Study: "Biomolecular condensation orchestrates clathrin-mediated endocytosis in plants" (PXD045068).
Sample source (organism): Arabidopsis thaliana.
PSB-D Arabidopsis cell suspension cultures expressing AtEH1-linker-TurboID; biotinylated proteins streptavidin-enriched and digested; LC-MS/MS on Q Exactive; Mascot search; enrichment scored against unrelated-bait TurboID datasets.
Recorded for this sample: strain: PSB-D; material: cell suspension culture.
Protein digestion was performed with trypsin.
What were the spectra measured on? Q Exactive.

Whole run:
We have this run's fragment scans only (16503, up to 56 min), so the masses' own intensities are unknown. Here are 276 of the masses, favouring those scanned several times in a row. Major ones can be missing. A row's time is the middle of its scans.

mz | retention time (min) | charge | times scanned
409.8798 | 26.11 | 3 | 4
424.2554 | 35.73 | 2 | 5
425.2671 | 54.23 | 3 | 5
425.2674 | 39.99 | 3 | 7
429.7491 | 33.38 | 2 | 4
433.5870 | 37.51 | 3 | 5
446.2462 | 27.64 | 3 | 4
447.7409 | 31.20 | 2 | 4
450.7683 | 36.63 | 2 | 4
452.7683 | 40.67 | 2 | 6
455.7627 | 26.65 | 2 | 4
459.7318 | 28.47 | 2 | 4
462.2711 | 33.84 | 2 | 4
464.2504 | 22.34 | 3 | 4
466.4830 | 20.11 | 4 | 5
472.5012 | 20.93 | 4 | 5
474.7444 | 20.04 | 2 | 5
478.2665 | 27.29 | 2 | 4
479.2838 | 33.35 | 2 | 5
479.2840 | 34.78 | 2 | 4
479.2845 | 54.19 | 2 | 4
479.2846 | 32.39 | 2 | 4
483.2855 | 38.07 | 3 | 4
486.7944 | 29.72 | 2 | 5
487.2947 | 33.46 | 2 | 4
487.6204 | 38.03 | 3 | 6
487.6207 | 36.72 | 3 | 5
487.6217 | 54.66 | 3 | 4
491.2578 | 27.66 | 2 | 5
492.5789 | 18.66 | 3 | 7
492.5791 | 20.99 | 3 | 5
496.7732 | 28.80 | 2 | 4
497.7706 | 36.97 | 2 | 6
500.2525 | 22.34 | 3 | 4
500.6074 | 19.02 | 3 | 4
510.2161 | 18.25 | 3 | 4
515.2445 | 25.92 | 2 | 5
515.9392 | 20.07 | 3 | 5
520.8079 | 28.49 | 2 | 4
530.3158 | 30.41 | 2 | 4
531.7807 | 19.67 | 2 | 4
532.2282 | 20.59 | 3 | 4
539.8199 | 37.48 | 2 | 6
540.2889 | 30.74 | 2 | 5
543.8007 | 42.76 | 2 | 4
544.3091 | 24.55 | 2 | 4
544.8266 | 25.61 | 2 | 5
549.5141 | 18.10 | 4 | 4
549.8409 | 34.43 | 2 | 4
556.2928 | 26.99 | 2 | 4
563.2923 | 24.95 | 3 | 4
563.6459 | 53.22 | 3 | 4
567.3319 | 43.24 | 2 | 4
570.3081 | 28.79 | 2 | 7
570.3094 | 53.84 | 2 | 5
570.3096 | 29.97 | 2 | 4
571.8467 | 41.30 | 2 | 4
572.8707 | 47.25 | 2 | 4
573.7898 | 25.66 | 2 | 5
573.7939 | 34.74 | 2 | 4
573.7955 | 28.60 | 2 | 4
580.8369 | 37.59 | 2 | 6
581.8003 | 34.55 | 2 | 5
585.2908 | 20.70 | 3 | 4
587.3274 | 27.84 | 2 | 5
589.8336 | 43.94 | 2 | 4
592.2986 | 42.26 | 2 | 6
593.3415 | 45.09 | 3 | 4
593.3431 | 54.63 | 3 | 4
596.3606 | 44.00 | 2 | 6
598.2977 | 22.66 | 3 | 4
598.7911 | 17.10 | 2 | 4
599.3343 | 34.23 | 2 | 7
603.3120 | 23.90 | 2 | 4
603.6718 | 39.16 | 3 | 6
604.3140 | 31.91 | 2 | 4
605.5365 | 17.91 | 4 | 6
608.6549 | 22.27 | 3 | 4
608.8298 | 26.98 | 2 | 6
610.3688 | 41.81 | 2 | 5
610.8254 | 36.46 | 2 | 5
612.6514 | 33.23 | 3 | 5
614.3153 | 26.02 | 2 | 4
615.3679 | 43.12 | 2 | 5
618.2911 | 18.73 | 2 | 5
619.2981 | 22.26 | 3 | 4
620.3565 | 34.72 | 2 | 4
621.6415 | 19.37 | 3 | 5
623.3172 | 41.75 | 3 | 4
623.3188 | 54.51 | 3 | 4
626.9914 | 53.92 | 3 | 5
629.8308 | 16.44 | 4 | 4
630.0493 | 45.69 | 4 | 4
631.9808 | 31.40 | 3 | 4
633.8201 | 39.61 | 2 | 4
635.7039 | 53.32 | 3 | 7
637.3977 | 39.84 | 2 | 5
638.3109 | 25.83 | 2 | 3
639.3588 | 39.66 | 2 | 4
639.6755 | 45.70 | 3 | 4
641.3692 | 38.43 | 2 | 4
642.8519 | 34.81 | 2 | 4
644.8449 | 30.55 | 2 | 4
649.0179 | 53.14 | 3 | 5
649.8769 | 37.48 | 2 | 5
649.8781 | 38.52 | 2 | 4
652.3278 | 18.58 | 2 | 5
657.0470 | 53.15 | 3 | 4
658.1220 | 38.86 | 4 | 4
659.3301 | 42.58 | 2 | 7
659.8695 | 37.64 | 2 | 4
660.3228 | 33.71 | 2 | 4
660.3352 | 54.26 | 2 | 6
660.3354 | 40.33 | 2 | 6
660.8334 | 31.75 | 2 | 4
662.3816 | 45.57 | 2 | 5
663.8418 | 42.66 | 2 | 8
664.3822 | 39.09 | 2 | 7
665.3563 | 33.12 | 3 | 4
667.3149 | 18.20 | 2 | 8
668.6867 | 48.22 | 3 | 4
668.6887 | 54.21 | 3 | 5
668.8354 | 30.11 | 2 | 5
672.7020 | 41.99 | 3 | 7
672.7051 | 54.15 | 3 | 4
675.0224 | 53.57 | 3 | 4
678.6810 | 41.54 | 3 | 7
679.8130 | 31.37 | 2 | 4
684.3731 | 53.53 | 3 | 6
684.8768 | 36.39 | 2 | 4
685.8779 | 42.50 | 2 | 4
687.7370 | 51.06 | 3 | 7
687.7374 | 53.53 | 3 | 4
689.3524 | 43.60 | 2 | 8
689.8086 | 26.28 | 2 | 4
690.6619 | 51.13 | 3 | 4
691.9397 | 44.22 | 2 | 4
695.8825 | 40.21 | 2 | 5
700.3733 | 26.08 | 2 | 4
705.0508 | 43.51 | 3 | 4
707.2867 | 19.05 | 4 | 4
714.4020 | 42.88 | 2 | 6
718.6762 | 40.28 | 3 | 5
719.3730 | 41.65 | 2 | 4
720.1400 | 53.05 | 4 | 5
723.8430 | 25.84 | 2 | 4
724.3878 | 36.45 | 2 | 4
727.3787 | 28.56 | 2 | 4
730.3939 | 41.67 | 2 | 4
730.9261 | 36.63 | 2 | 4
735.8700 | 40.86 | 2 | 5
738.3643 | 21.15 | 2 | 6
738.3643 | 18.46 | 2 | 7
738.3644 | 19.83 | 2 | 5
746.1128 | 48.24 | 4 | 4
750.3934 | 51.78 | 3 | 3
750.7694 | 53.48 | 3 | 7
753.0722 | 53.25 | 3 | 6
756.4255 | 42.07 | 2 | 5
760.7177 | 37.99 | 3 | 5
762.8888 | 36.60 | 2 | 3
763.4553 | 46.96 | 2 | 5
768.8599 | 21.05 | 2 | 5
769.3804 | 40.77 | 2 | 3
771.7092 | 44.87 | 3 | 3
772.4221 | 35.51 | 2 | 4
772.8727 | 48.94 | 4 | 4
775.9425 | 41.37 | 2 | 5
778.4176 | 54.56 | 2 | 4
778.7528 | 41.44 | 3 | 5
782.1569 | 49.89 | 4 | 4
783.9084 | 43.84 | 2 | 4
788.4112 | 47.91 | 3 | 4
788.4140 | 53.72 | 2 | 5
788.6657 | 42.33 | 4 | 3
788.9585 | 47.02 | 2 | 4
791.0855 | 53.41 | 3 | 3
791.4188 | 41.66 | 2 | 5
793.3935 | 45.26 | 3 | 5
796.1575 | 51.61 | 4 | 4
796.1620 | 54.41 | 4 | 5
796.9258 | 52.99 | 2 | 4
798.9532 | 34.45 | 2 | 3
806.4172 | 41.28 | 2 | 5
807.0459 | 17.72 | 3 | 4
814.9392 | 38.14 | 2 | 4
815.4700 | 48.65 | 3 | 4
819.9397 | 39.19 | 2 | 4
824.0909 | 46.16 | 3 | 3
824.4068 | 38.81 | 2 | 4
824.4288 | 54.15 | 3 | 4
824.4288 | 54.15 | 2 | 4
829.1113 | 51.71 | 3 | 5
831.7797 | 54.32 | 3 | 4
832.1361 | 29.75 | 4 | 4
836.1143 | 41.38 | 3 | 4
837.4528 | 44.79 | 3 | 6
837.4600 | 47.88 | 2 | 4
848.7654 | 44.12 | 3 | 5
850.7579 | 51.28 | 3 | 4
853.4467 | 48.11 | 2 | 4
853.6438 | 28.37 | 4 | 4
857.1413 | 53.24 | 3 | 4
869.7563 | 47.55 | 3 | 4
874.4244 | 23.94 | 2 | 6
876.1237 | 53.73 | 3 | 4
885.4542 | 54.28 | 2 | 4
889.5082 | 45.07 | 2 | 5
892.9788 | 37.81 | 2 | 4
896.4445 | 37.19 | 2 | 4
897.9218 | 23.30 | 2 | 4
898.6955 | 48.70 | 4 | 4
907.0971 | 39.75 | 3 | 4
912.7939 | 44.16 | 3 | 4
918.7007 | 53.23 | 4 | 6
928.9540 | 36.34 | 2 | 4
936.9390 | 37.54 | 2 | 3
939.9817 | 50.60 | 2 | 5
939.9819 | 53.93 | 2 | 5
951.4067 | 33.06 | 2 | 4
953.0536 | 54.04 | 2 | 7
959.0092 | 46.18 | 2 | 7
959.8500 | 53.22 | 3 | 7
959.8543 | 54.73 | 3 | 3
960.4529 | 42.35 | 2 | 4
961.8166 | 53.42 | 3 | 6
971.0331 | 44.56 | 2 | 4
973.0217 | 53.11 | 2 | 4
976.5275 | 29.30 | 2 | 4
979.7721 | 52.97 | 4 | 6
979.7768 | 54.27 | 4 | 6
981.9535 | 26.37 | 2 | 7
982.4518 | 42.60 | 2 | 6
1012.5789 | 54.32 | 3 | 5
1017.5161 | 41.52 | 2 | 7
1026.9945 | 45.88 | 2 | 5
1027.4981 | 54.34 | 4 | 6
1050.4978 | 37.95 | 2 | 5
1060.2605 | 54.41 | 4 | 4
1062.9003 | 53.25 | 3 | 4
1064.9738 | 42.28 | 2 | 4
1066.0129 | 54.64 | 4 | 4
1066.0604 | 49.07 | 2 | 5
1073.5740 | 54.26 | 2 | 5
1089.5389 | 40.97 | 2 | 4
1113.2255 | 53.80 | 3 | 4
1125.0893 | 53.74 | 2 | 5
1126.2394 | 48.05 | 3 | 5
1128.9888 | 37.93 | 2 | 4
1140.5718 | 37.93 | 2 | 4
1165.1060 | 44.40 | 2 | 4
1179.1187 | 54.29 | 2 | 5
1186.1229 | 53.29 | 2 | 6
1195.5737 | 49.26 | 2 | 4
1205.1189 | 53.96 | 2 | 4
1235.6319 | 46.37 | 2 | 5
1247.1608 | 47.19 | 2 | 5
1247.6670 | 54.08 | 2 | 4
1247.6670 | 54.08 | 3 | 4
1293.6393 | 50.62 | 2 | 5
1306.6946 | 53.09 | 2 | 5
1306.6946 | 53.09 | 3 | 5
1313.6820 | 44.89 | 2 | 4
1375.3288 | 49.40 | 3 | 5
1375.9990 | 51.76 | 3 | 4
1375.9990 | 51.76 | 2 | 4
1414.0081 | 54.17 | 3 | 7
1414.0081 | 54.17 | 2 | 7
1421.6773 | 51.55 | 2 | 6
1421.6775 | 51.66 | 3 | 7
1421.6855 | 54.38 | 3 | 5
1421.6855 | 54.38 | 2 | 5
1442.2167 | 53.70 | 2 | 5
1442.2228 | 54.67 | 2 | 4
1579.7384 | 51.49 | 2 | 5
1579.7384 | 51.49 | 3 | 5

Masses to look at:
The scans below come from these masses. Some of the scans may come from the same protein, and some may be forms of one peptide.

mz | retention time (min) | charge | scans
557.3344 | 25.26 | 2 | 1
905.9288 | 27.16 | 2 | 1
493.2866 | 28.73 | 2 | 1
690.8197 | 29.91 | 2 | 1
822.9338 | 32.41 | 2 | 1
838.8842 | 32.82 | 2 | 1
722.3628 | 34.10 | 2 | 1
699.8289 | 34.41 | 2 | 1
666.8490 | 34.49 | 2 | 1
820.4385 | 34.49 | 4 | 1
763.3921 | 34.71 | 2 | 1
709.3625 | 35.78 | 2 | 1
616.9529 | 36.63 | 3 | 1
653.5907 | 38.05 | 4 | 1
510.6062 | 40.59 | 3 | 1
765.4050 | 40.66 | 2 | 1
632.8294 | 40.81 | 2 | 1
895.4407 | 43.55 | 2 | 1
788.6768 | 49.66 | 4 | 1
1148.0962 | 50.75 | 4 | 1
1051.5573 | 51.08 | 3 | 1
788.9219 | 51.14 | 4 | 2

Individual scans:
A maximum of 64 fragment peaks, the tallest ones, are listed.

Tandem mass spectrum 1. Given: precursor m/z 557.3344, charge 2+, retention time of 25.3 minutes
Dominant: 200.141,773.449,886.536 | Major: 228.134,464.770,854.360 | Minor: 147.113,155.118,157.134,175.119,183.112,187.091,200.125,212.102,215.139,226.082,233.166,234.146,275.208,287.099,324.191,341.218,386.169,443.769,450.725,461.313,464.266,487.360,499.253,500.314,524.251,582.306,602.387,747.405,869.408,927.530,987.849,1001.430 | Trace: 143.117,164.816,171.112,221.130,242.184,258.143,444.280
Potential peptides:
1) NLLGNDVIKK, 99%
Protein: Glutathione S-transferase U7 (GSTU7, Q9ZW24)
Ions assigned:
147.11,y1
275.21,y2
487.36,y4
602.39,y5
773.45,y7
886.54,y8
443.77,y8++
500.31,y9++
228.13,b2
341.22,b3
324.19,b3-NH3
200.14,a2
143.12,int(LG-CO)
171.11,int(LG)
242.18,int(IK)
287.10,int(GND)
386.17,int(GNDV)

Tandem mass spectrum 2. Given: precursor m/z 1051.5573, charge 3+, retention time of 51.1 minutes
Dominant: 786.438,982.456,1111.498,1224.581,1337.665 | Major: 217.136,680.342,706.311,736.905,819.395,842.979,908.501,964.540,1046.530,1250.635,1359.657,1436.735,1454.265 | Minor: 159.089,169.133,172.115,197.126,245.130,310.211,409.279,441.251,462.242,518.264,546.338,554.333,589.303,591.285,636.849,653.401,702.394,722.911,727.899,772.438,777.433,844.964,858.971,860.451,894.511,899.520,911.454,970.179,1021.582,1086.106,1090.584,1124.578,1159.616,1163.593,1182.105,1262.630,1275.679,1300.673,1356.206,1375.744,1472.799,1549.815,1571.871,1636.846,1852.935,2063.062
Potential peptides:
1) MIPVLVHN(+0.98)GKPISESLVILEYIDETWR, 98%
Protein: Glutathione S-transferase U7 (GSTU7, Q9ZW24)
Ions assigned:
462.24,y3
591.29,y4
706.31,y5
819.40,y6
982.46,y7
1111.50,y8
1224.58,y9
1337.67,y10
1436.74,y11
1549.82,y12
1636.85,y13
1852.94,y15
2063.06,y17
1182.11,y20++
1250.64,y21++
970.18,y25+++
245.13,b2
441.25,b4
554.33,b5
653.40,b6
858.97,b16++
908.50,b17++
1021.58,b19++
1086.11,b20++
217.14,a2
169.13,int(PV-CO)
197.13,int(PV)
310.21,int(IPV)
409.28,int(PVLV)
546.34,int(PVLVH)
159.09,imm. W

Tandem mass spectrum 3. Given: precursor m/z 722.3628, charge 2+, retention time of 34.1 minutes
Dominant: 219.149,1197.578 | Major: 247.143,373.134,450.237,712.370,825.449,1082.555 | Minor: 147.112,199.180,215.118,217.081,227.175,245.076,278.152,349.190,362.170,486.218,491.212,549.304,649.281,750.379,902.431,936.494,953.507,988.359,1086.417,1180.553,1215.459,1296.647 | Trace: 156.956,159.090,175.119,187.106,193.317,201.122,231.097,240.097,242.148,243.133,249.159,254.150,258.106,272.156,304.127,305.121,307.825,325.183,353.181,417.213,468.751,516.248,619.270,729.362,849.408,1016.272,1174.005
Potential peptides:
1) FVDEQIYVTAMK, 99%
Protein: Glutathione S-transferase U7 (GSTU7, Q9ZW24)
Ions assigned:
147.11,y1
278.15,y2
349.19,y3
450.24,y4
549.30,y5
712.37,y6
825.45,y7
953.51,y8
1082.56,y9
1197.58,y10
1296.65,y11
247.14,b2
362.17,b3
491.21,b4
619.27,b5
1180.55,y10-NH3
219.15,a2
201.12,int(VT)
217.08,int(DE-CO)
240.10,int(EQ-H2O)
242.15,int(QI)
245.08,int(DE)
258.11,int(EQ)
373.13,int(DEQ)
486.22,int(DEQI)

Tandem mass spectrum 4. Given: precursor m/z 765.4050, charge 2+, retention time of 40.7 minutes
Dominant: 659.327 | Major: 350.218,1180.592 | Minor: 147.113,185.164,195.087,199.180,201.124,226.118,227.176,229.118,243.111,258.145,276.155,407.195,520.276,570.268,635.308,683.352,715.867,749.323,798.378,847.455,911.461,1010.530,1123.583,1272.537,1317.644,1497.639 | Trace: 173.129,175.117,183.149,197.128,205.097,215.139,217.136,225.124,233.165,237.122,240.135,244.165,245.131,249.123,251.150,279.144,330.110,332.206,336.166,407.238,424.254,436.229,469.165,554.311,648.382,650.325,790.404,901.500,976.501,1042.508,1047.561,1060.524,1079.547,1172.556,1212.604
Potential peptides:
1) VIHGFEVLDIMEK, 99%
Protein: Peptidyl-prolyl cis-trans isomerase CYP18-1 (CYP18-1, Q9LPC7)
Ions assigned:
147.11,y1
276.16,y2
407.20,y3
520.28,y4
635.31,y5
847.46,y7
976.50,y8
1180.59,y10
1317.64,y11
659.33,y11++
715.87,y12++
350.22,b3
407.24,b4
554.31,b5
683.35,b6
1010.53,b9
258.15,y2-H2O
650.33,y11-H2O++
332.21,b3-H2O
185.16,a2
195.09,int(HG)
201.12,int(EV-CO)
205.10,int(GF)
217.14,int(IM-CO)
229.12,int(EV)
245.13,int(IM)
251.15,int(IH)

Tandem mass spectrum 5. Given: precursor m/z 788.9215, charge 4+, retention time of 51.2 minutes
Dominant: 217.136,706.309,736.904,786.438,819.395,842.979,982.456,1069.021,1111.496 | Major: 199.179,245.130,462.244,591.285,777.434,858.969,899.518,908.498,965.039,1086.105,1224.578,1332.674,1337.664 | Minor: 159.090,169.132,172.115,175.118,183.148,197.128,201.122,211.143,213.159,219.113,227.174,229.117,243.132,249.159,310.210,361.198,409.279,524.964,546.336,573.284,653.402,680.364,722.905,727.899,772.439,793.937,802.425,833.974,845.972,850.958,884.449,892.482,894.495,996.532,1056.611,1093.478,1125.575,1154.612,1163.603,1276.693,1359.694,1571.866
The same neutral mass as scan 2, in a different charge state and at about the same time. Shared peaks include scan 2's y3, y4, y5, y6, y7, y8, y9 and y10.
Potential peptides:
1) MIPVLVHN(+0.98)GKPISESLVILEYIDETWR, 85%
Protein: Glutathione S-transferase U7 (GSTU7, Q9ZW24)
Ions assigned:
175.12,y1
361.20,y2
462.24,y3
591.29,y4
706.31,y5
819.40,y6
982.46,y7
1111.50,y8
1224.58,y9
1337.66,y10
245.13,b2
653.40,b6
802.43,b15++
858.97,b16++
908.50,b17++
965.04,b18++
1086.11,b20++
217.14,a2
169.13,int(PV-CO)
183.15,int(IP-CO)
197.13,int(PV)
199.18,int(IL-CO)
201.12,int(IS)
211.14,int(IP)
213.16,int(VL)
227.17,int(IL)
229.12,int(ID)
243.13,int(LE)
310.21,int(IPV)
409.28,int(PVLV)
546.34,int(PVLVH)
159.09,imm. W

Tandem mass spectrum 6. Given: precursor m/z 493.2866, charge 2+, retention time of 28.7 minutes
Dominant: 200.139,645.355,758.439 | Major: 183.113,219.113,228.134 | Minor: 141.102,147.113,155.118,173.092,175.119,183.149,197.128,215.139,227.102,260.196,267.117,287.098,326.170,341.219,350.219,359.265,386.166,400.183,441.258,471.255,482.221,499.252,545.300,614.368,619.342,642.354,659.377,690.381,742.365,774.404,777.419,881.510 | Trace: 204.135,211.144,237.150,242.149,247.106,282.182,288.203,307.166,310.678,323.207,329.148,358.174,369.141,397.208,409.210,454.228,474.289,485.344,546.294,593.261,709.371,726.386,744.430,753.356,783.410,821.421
Against scan 1, this peptide measures about 128.10 Da lighter. The peaks in common include that scan's b2, b3 and y1. Moved by the same mass: that scan's y4 to 359.27 (y3 here), y5 to 474.29 (y4 here), y7 to 645.36 (y6 here), y8 to 758.44 (y7 here).
Potential peptides:
1) NLLGNDVIK, 99%
Protein: Glutathione S-transferase U7 (GSTU7, Q9ZW24)
Ions assigned:
147.11,y1
260.20,y2
359.27,y3
474.29,y4
645.36,y6
758.44,y7
228.13,b2
341.22,b3
726.39,b7
323.21,b3-H2O
200.14,a2
287.10,int(GND)
329.15,int(NDV)
386.17,int(GNDV)
400.18,int(LGND)

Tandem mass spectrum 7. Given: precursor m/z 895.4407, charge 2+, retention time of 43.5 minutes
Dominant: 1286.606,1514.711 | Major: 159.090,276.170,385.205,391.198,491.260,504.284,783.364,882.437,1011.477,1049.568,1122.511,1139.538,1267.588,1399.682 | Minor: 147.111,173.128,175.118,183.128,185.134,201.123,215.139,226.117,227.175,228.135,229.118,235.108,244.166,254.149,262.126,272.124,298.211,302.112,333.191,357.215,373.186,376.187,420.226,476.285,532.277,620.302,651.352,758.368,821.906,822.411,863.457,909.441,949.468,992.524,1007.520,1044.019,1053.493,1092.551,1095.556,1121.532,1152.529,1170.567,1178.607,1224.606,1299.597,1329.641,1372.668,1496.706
Potential peptides:
1) FKDIFQEVYEASWK, 99%
Protein: Cytosolic isocitrate dehydrogenase [NADP] (CICDH, Q9SRZ6)
Ions assigned:
147.11,y1
333.19,y2
420.23,y3
491.26,y4
620.30,y5
783.36,y6
882.44,y7
1011.48,y8
1139.54,y9
1286.61,y10
1399.68,y11
1514.71,y12
821.91,y13++
276.17,b2
391.20,b3
504.28,b4
651.35,b5
1007.52,b8
1170.57,b9
1121.53,y9-H2O
1122.51,y9-NH3
1496.71,y12-H2O
373.19,b3-H2O
476.29,a4
201.12,int(DI-CO)
229.12,int(DI)
357.22,int(KDI)
376.19,int(DIF)
159.09,imm. W
822.41,y13++ isotope

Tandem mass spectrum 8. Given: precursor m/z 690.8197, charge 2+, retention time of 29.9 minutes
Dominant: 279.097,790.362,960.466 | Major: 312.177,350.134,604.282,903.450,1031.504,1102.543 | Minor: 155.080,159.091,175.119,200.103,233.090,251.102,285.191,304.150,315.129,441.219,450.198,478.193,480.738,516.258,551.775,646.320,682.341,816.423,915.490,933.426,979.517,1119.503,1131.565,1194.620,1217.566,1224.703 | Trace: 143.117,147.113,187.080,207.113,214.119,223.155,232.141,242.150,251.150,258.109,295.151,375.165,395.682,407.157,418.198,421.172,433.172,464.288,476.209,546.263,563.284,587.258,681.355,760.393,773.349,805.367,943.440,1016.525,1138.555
Potential peptides:
1) YDAAGIWYEHR, 99%
Protein: Cytosolic isocitrate dehydrogenase [NADP] (CICDH, Q9SRZ6)
Ions assigned:
175.12,y1
312.18,y2
441.22,y3
604.28,y4
790.36,y5
395.68,y5++
903.45,y6
960.47,y7
480.74,y7++
1031.50,y8
516.26,y8++
1102.54,y9
551.78,y9++
1217.57,y10
279.10,b2
350.13,b3
421.17,b4
478.19,b5
295.15,y2-NH3
587.26,y4-NH3
943.44,y7-NH3
251.10,a2
450.20,a5
200.10,int(AAG)
242.15,int(AGI)
258.11,int(DAA)
315.13,int(DAAG)
159.09,imm. W

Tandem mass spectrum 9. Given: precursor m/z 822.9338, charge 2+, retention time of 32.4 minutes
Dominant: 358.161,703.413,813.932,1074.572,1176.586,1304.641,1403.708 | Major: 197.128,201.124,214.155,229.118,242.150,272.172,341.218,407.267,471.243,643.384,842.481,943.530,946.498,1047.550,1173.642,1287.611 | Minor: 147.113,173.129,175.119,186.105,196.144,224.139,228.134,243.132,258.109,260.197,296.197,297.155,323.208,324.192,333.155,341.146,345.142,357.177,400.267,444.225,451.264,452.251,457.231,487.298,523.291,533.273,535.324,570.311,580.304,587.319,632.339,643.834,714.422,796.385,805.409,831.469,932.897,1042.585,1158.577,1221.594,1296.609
Potential peptides:
1) QLVQETDQPAQFLK, 99%
Protein: At1g75700 (At1g75510, Q9LQZ4)
Ions assigned:
147.11,y1
260.20,y2
407.27,y3
535.32,y4
703.41,y6
831.47,y7
946.50,y8
1047.55,y9
1176.59,y10
1304.64,y11
1403.71,y12
242.15,b2
341.22,b3
1158.58,y10-H2O
1287.61,y11-NH3
224.14,b2-H2O
323.21,b3-H2O
324.19,b3-NH3
451.26,b4-H2O
452.25,b4-NH3
580.30,b5-H2O
796.39,b7-H2O
214.16,a2
813.93,prec-H2O++
228.13,int(VQ)
258.11,int(QE)
297.16,int(QPA)
341.15,int(DQP)
345.14,int(TDQ)
357.18,int(VQE)
444.23,int(PAQF)
Looks chimeric with: DIELVMTQAGVSKPR, 2+, precursor 822.44. Ions: y1 175.12, b2 229.12, y2 272.17, b3 358.16, y3 400.27, b4 471.24, y4 487.30, b5 570.31, y6 643.38, y7 714.42, y8 842.48, y9 943.53, y10 1074.57, y11 1173.64

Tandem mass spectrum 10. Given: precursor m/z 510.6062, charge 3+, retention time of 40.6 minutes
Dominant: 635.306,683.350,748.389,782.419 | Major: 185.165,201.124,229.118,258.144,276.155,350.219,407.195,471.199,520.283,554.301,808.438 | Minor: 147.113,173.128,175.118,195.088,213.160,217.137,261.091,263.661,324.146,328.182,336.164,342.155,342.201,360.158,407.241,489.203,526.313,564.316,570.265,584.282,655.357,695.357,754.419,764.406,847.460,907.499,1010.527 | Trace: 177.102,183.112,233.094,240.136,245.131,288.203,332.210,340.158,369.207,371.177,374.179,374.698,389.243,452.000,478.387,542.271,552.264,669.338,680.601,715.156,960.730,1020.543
Same neutral mass as scan 4, in a different charge state and at about the same time. Recurring here: scan 4's b6, b9, y1, y2, y3, y4, y5 and y7.
Potential peptides:
1) VIHGFEVLDIMEK, 99%
Protein: Peptidyl-prolyl cis-trans isomerase CYP18-1 (CYP18-1, Q9LPC7)
Ions assigned:
147.11,y1
276.16,y2
407.20,y3
520.28,y4
635.31,y5
748.39,y6
374.70,y6++
847.46,y7
213.16,b2
350.22,b3
407.24,b4
554.30,b5
683.35,b6
782.42,b7
1010.53,b9
258.14,y2-H2O
332.21,b3-H2O
764.41,b7-H2O
185.17,a2
526.31,a5
655.36,a6
754.42,a7
195.09,int(HG)
201.12,int(EV-CO)
217.14,int(IM-CO)
229.12,int(EV)
233.09,int(ME-CO)
245.13,int(IM)
261.09,int(ME)
342.16,int(HGF)
342.20,int(EVL)
360.16,int(DIM)
471.20,int(HGFE)
489.20,int(DIME)

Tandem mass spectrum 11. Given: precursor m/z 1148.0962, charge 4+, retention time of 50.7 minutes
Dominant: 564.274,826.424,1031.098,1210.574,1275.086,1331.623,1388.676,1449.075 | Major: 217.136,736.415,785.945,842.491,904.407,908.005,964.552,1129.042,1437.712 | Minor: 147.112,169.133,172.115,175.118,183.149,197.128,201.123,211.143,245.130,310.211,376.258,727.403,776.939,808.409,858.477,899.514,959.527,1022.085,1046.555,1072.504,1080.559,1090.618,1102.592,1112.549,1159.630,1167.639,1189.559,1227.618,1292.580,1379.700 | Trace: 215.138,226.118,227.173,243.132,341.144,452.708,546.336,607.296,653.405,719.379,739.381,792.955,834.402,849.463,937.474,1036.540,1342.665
Against scan 5, this peptide measures about 1436.70 Da heavier. Recurring here: scan 5's b2, b6 and y1.
Potential peptides:
1) MIPVLVHNGKPISESLVILEYIDETWRDNPILPQDPYER, 90%
Protein: Glutathione S-transferase U7 (GSTU7, Q9ZW24)
Ions assigned:
175.12,y1
564.27,y4
904.41,y7
452.71,y7++
1227.62,y10
1072.50,y17++
1129.04,y18++
1210.57,y19++
1275.09,y20++
1331.62,y21++
1437.71,y23++
1449.08,y37+++
245.13,b2
653.41,b6
858.48,b16++
908.01,b17++
964.55,b18++
1112.55,y9-H2O
849.46,b16-H2O++
899.51,b17-NH3++
217.14,a2
169.13,int(PV-CO)
183.15,int(IP-CO)
197.13,int(PV)
201.12,int(IS)
211.14,int(IP)
215.14,int(LE-CO)
226.12,int(PQ)
227.17,int(IL)
243.13,int(LE)
310.21,int(IPV)
341.14,int(PQD)
546.34,int(PVLVH)

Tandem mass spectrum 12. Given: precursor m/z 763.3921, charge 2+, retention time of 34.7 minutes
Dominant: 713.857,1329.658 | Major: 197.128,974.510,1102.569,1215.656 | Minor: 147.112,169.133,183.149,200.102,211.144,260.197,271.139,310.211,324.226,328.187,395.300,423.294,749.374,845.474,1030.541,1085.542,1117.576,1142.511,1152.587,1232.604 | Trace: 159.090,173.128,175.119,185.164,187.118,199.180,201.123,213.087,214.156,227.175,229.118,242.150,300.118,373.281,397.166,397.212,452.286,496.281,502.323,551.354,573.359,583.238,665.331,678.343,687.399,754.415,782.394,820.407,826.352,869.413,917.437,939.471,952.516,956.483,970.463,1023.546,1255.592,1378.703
Potential peptides:
1) VPPDSPLAPQWYR, 99%
Protein: FT-interacting protein 4 (FTIP4, Q9C8H3) (or a close relative)
Ions assigned:
175.12,y1
749.37,y5
820.41,y6
1030.54,y8
1117.58,y9
1232.60,y10
1329.66,y11
665.33,y11++
713.86,y12++
197.13,b2
169.13,a2
183.15,int(PL-CO)
211.14,int(PL)
213.09,int(PD)
300.12,int(PDS)
159.09,imm. W
Looks chimeric with: AQALGDTSSLEFMR, 2+, precursor 763.37. Ions: b2 200.10, b3 271.14, y7 869.41, y8 970.46, y10 1142.51, y11 1255.59

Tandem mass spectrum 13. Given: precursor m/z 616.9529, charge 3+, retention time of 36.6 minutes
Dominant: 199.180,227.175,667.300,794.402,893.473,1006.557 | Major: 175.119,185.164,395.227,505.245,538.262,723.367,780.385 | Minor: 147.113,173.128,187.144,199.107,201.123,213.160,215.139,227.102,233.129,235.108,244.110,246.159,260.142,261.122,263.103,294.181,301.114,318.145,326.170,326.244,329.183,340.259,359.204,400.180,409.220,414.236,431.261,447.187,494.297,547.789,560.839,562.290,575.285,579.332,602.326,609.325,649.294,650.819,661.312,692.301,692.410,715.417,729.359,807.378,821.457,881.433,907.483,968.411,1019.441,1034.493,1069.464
Potential peptides:
1) FDMKPYGETIEEYAR, 99%
Protein: At1g75700 (At1g75510, Q9LQZ4)
Ions assigned:
175.12,y1
246.16,y2
409.22,y3
538.26,y4
667.30,y5
780.39,y6
881.43,y7
263.10,b2
968.41,b8
1069.46,b9
261.12,y4-NH3++
649.29,y5-H2O
235.11,a2
318.15,int(PYG)
447.19,int(PYGE)
Looks chimeric with: LLIVANDVTFK, 2+, precursor 616.86. Ions: y1 147.11, b2 227.18, y2 294.18, b3 340.26, y3 395.23, y4 494.30, y5 609.33, y6 723.37, y7 794.40, y8 893.47, y9 1006.56

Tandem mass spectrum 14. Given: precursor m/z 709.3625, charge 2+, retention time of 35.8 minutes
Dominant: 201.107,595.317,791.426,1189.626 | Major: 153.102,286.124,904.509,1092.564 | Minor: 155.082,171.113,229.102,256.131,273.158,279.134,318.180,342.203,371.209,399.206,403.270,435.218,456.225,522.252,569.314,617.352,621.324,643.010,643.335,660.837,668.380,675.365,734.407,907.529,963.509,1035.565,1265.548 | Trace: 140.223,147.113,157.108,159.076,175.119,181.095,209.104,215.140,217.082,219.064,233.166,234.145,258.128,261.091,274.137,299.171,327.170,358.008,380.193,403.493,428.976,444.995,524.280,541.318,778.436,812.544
Potential peptides:
1) PMPGMLGLVSSNSK, 99%
Protein: At1g75700 (At1g75510, Q9LQZ4)
Ions assigned:
147.11,y1
234.15,y2
435.22,y4
522.25,y5
621.32,y6
734.41,y7
791.43,y8
904.51,y9
1035.57,y10
1092.56,y11
1189.63,y12
595.32,y12++
660.84,y13++
229.10,b2
201.11,a2
155.08,int(PG)
171.11,int(LG)
286.12,int(MPG)
399.21,int(PGML)
456.23,int(PGMLG)
569.31,int(PGMLGL)

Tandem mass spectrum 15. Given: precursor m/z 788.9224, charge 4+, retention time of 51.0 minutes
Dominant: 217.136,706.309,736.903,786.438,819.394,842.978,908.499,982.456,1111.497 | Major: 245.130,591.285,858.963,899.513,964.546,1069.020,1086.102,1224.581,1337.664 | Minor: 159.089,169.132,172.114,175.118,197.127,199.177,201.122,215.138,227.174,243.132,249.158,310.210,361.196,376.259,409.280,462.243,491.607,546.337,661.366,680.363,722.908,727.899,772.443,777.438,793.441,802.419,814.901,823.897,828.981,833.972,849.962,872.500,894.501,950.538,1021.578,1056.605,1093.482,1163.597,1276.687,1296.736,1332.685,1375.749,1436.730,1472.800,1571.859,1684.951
The same precursor as scan 5 and at about the same time. Shared peaks include that scan's y3, y4, y5, y6, y7, y8, y9 and y10.
Potential peptides:
1) MIPVLVHN(+0.98)GKPISESLVILEYIDETWR, 80%
Protein: Glutathione S-transferase U7 (GSTU7, Q9ZW24), if the peptide is right
Ions assigned:
175.12,y1
361.20,y2
462.24,y3
591.29,y4
706.31,y5
819.39,y6
982.46,y7
1111.50,y8
1224.58,y9
1337.66,y10
1436.73,y11
245.13,b2
802.42,b15++
858.96,b16++
908.50,b17++
1021.58,b19++
1086.10,b20++
1093.48,y8-H2O
772.44,b7-H2O
849.96,b16-H2O++
217.14,a2
169.13,int(PV-CO)
197.13,int(PV)
201.12,int(IS)
215.14,int(LE-CO)
227.17,int(IL)
243.13,int(LE)
310.21,int(IPV)
409.28,int(PVLV)
546.34,int(PVLVH)
661.37,int(PVLVHN(+0.98))
159.09,imm. W

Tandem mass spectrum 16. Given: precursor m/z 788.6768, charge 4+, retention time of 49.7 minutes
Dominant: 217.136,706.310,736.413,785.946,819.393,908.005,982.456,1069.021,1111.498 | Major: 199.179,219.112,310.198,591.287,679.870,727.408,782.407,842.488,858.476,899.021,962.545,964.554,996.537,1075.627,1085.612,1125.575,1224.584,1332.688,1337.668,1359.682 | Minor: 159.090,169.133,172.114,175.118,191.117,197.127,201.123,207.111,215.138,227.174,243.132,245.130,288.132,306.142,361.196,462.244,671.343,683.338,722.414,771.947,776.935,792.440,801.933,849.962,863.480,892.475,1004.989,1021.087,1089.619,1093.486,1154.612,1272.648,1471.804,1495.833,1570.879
Compared with scan 2, this peptide measures about 0.97 Da lighter. Shared peaks include that scan's y3, y4, y5, y6, y7, y8, y9 and y10. Moved by the same mass, divided by the ion's charge: that scan's b16++ to 858.48, b17++ to 908.01, b19++ to 1021.09, b20++ to 1085.61.
Potential peptides:
1) MIPVLVHNGKPISESLVILEYIDETWR, 99%
Protein: Glutathione S-transferase U7 (GSTU7, Q9ZW24)
Ions assigned:
175.12,y1
361.20,y2
462.24,y3
591.29,y4
706.31,y5
819.39,y6
982.46,y7
1111.50,y8
1224.58,y9
1337.67,y10
245.13,b2
1089.62,b10
801.93,b15++
858.48,b16++
908.01,b17++
964.55,b18++
1021.09,b19++
1085.61,b20++
1093.49,y8-H2O
849.96,b16-NH3++
217.14,a2
169.13,int(PV-CO)
197.13,int(PV)
199.18,int(IL-CO)
201.12,int(IS)
215.14,int(LE-CO)
227.17,int(IL)
243.13,int(LE)
288.13,int(TW)
159.09,imm. W
Looks chimeric with: FASFETIVEMIYK, 2+, precursor 789.40. Ions: b2 219.11, b3 306.14, y5 683.34, y6 782.41, y8 996.54, y9 1125.58, y10 1272.65, y11 1359.68

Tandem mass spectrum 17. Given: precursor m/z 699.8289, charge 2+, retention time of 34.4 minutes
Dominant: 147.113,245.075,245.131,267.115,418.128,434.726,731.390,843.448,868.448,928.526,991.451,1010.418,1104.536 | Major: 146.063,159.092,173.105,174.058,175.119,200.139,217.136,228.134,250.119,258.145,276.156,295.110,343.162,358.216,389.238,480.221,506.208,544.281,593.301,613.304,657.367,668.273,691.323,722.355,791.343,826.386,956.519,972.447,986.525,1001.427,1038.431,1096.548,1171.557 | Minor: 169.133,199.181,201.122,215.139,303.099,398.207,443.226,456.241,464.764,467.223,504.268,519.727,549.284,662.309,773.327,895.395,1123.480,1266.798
Potential peptides:
1) (+42.01)-MEDIHNLDIEK, 99%
Protein: At1g75700 (At1g75510, Q9LQZ4)
Ions assigned:
147.11,y1
276.16,y2
389.24,y3
504.27,y4
731.39,y6
868.45,y7
434.73,y7++
1096.55,y9
613.30,y10++
174.06,b1
303.10,b2
418.13,b3
668.27,b5
895.40,b7
1010.42,b8
258.15,y2-H2O
146.06,a1
691.32,prec-NH3++
343.16,int(NLD)
456.24,int(NLDI)
480.22,int(DIHN)

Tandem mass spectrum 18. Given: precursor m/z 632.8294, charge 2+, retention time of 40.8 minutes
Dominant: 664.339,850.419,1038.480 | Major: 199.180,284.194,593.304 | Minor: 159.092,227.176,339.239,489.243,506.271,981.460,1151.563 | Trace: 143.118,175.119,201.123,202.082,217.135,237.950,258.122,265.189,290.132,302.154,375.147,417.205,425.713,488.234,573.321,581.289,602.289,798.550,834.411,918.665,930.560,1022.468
Potential peptides:
1) LLGMWASPFSR, 99%
Protein: Glutathione S-transferase U7 (GSTU7, Q9ZW24)
Ions assigned:
175.12,y1
506.27,y4
593.30,y5
664.34,y6
850.42,y7
425.71,y7++
981.46,y8
1038.48,y9
1151.56,y10
227.18,b2
284.19,b3
489.24,y4-NH3
199.18,a2
258.12,int(WA)
302.15,int(LGM)
375.15,int(GMW)
488.23,int(LGMW)
159.09,imm. W

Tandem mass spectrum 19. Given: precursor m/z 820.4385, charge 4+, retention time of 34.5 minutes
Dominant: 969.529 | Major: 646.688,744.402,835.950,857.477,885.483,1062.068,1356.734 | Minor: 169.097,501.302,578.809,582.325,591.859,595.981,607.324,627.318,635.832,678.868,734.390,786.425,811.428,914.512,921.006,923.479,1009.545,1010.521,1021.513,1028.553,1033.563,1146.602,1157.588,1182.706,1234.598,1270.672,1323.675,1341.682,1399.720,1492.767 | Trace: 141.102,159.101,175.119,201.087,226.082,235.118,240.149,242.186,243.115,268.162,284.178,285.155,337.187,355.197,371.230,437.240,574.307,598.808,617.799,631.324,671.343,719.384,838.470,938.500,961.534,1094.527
Potential peptides:
1) HPPLEGLLGNQGGAPAVSVQPIHATAQHPSVAK, 99%
Protein: Zinc finger CCCH domain-containing protein 17 (At2g02160, Q9ZUM0)
Ions assigned:
501.30,y5
938.50,y9
1009.55,y10
337.19,y10+++
1146.60,y11
1356.73,y13
678.87,y13++
835.95,y16++
885.48,y17++
921.01,y18++
969.53,y19++
646.69,y19+++
1033.56,y21++
1062.07,y22++
235.12,b2
574.31,b5
631.32,b6
744.40,b7
857.48,b8
914.51,b9
1028.55,b10
578.81,b11++
607.32,b12++
1270.67,b13
635.83,b13++
1341.68,b14
671.34,b14++
1010.52,b21++
734.39,y14-NH3++
598.81,b12-NH3++
627.32,b13-NH3++
1323.68,b14-H2O
1492.77,b16-NH3
141.10,int(AP-CO)
169.10,int(AP)
285.16,int(LGN)
355.20,int(PAVS)
437.24,int(PPLE)
582.33,int(PAVSVQ)

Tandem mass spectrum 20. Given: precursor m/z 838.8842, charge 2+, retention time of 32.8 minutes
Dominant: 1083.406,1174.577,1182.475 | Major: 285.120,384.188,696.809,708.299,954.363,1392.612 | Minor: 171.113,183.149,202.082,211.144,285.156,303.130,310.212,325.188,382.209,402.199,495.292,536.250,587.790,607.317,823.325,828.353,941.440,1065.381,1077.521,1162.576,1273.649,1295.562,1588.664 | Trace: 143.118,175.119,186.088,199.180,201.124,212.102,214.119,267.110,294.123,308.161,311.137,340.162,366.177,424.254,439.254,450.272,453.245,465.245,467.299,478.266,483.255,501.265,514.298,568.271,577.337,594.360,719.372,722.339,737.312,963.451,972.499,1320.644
Potential peptides:
1) VANPIVEMDGDEMTR, 99%
Protein: Cytosolic isocitrate dehydrogenase [NADP] (CICDH, Q9SRZ6)
Ions assigned:
175.12,y1
536.25,y4
708.30,y6
823.33,y7
954.36,y8
1083.41,y9
1182.48,y10
1295.56,y11
1392.61,y12
696.81,y12++
171.11,b2
285.16,b3
382.21,b4
495.29,b5
594.36,b6
478.27,b5-NH3
577.34,b6-NH3
143.12,a2
467.30,a5
183.15,int(PI-CO)
186.09,int(AN)
211.14,int(PI)
212.10,int(NP)
310.21,int(PIV)
325.19,int(NPI)
424.25,int(NPIV)
439.25,int(PIVE)

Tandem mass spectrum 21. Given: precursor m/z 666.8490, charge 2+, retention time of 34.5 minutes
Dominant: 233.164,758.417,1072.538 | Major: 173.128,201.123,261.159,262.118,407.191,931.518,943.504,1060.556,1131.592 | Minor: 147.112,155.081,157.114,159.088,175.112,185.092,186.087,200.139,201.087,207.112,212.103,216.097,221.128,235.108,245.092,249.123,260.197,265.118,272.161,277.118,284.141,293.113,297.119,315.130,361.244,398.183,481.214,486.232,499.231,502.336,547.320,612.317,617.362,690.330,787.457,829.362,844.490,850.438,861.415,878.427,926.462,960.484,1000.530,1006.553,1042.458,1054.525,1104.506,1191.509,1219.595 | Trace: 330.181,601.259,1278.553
Potential peptides:
1) LFEGQPNWTLK, 99%
Protein: At1g75700 (At1g75510, Q9LQZ4)
Ions assigned:
147.11,y1
260.20,y2
361.24,y3
547.32,y4
758.42,y6
943.50,y8
1072.54,y9
261.16,b2
926.46,y8-NH3
1054.53,y9-H2O
233.16,a2
186.09,int(GQ)
212.10,int(PN)
249.12,int(FE-CO)
277.12,int(FE)
297.12,int(EGQ-H2O)
315.13,int(EGQ)
398.18,int(PNW)
499.23,int(PNWT)

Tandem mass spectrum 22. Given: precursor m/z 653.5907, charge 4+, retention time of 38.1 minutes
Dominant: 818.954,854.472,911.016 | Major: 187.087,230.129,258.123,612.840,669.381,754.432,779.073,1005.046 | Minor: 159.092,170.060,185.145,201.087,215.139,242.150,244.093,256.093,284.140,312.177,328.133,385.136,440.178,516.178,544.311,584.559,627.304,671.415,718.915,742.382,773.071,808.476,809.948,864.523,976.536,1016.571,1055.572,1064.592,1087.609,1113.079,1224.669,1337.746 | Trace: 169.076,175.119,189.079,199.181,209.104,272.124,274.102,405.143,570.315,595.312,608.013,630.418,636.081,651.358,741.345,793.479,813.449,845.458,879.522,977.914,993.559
Potential peptides: unidentified
Seems to contain ions of: AWQDTGMLAEAVLHAHAHGRPTLK, 4+, precursor 653.34. Ions: b2 258.12, y6 671.42, y7 808.48, y8 879.52, y9 1016.57, y10 1087.61, y11 1224.67, y12 1337.75

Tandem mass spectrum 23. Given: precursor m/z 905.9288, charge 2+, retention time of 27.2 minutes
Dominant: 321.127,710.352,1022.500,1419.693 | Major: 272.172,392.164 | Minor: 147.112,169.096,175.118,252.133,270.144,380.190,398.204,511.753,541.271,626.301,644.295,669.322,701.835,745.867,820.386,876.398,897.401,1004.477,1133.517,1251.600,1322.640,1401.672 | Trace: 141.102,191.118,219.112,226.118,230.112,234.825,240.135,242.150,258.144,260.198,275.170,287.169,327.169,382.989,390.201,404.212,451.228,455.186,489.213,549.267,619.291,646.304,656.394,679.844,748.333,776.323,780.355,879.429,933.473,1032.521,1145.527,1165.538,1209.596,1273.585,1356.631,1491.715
Potential peptides:
1) (+42.01)-MFAPATQPQQQHEQK, 99%
Protein: Zinc finger CCCH domain-containing protein 17 (At2g02160, Q9ZUM0)
Ions assigned:
147.11,y1
275.17,y2
404.21,y3
541.27,y4
669.32,y5
1022.50,y8
511.75,y8++
1251.60,y10
626.30,y10++
1322.64,y11
1419.69,y12
710.35,y12++
745.87,y13++
321.13,b2
392.16,b3
489.21,b4
258.14,y2-NH3
780.36,y6-NH3
1004.48,y8-H2O
1133.52,y9-NH3
1401.67,y12-H2O
701.84,y12-NH3++
897.40,prec-NH3++
141.10,int(AP-CO)
169.10,int(AP)
191.12,int(FA-CO)
219.11,int(FA)
226.12,int(QP)
230.11,int(TQ)
240.14,int(APA)
252.13,int(PAT-H2O)
270.14,int(PAT)
398.20,int(PATQ)
619.29,int(PQQQH)
748.33,int(PQQQHE)

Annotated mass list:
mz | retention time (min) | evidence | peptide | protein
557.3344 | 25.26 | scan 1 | NLLGNDVIKK | GSTU7
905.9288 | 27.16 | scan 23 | (+42.01)-MFAPATQPQQQHEQK | At2g02160
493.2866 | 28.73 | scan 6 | NLLGNDVIK | GSTU7
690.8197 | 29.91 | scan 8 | YDAAGIWYEHR | CICDH
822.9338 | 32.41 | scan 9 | QLVQETDQPAQFLK | At1g75700 (Q9LQZ4)
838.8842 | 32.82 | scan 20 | VANPIVEMDGDEMTR | CICDH
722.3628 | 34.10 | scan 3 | FVDEQIYVTAMK | GSTU7
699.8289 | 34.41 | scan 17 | (+42.01)-MEDIHNLDIEK | At1g75700 (Q9LQZ4)
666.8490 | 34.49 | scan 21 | LFEGQPNWTLK | At1g75700 (Q9LQZ4)
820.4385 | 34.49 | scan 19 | HPPLEGLLGNQGGAPAVSVQPIHATAQHPSVAK | At2g02160
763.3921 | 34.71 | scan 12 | VPPDSPLAPQWYR | FTIP4 (or a close relative)
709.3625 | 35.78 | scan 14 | PMPGMLGLVSSNSK | At1g75700 (Q9LQZ4)
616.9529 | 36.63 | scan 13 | FDMKPYGETIEEYAR | At1g75700 (Q9LQZ4)
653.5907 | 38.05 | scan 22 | no label | -
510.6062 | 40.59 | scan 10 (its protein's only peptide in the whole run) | VIHGFEVLDIMEK | CYP18-1 (rests on one peptide)
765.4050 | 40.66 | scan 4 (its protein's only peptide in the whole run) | VIHGFEVLDIMEK | CYP18-1 (rests on one peptide)
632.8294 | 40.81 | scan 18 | LLGMWASPFSR | GSTU7
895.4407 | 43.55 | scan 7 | FKDIFQEVYEASWK | CICDH
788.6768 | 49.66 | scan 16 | MIPVLVHNGKPISESLVILEYIDETWR | GSTU7
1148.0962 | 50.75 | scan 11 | MIPVLVHNGKPISESLVILEYIDETWRDNPILPQDPYER | GSTU7
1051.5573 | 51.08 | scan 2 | MIPVLVHN(+0.98)GKPISESLVILEYIDETWR | GSTU7
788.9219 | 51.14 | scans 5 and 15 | MIPVLVHN(+0.98)GKPISESLVILEYIDETWR | GSTU7

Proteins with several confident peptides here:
- Scans 1, 2, 3, 5, 6, 11, 16 and 18: 6 peptides of Glutathione S-transferase U7 (GSTU7, Q9ZW24). These scans cover residues 12-22, 58-96, 105-116 and 194-203 of its 227 residues. Scan 15 may belong here too.
- Scans 7, 8 and 20: 3 peptides of Cytosolic isocitrate dehydrogenase [NADP] (CICDH, Q9SRZ6). These scans cover residues 8-22, 223-236 and 239-249 of its 410 residues.
- Scans 9, 13, 14, 17 and 21: 5 peptides of At1g75700 (At1g75510, Q9LQZ4). These scans cover residues 1-11, 115-129, 158-171 and 201-225 of its 261 residues.
- Scans 19 and 23: 2 peptides of Zinc finger CCCH domain-containing protein 17 (At2g02160, Q9ZUM0). These scans cover residues 1-15 and 83-115 of its 669 residues.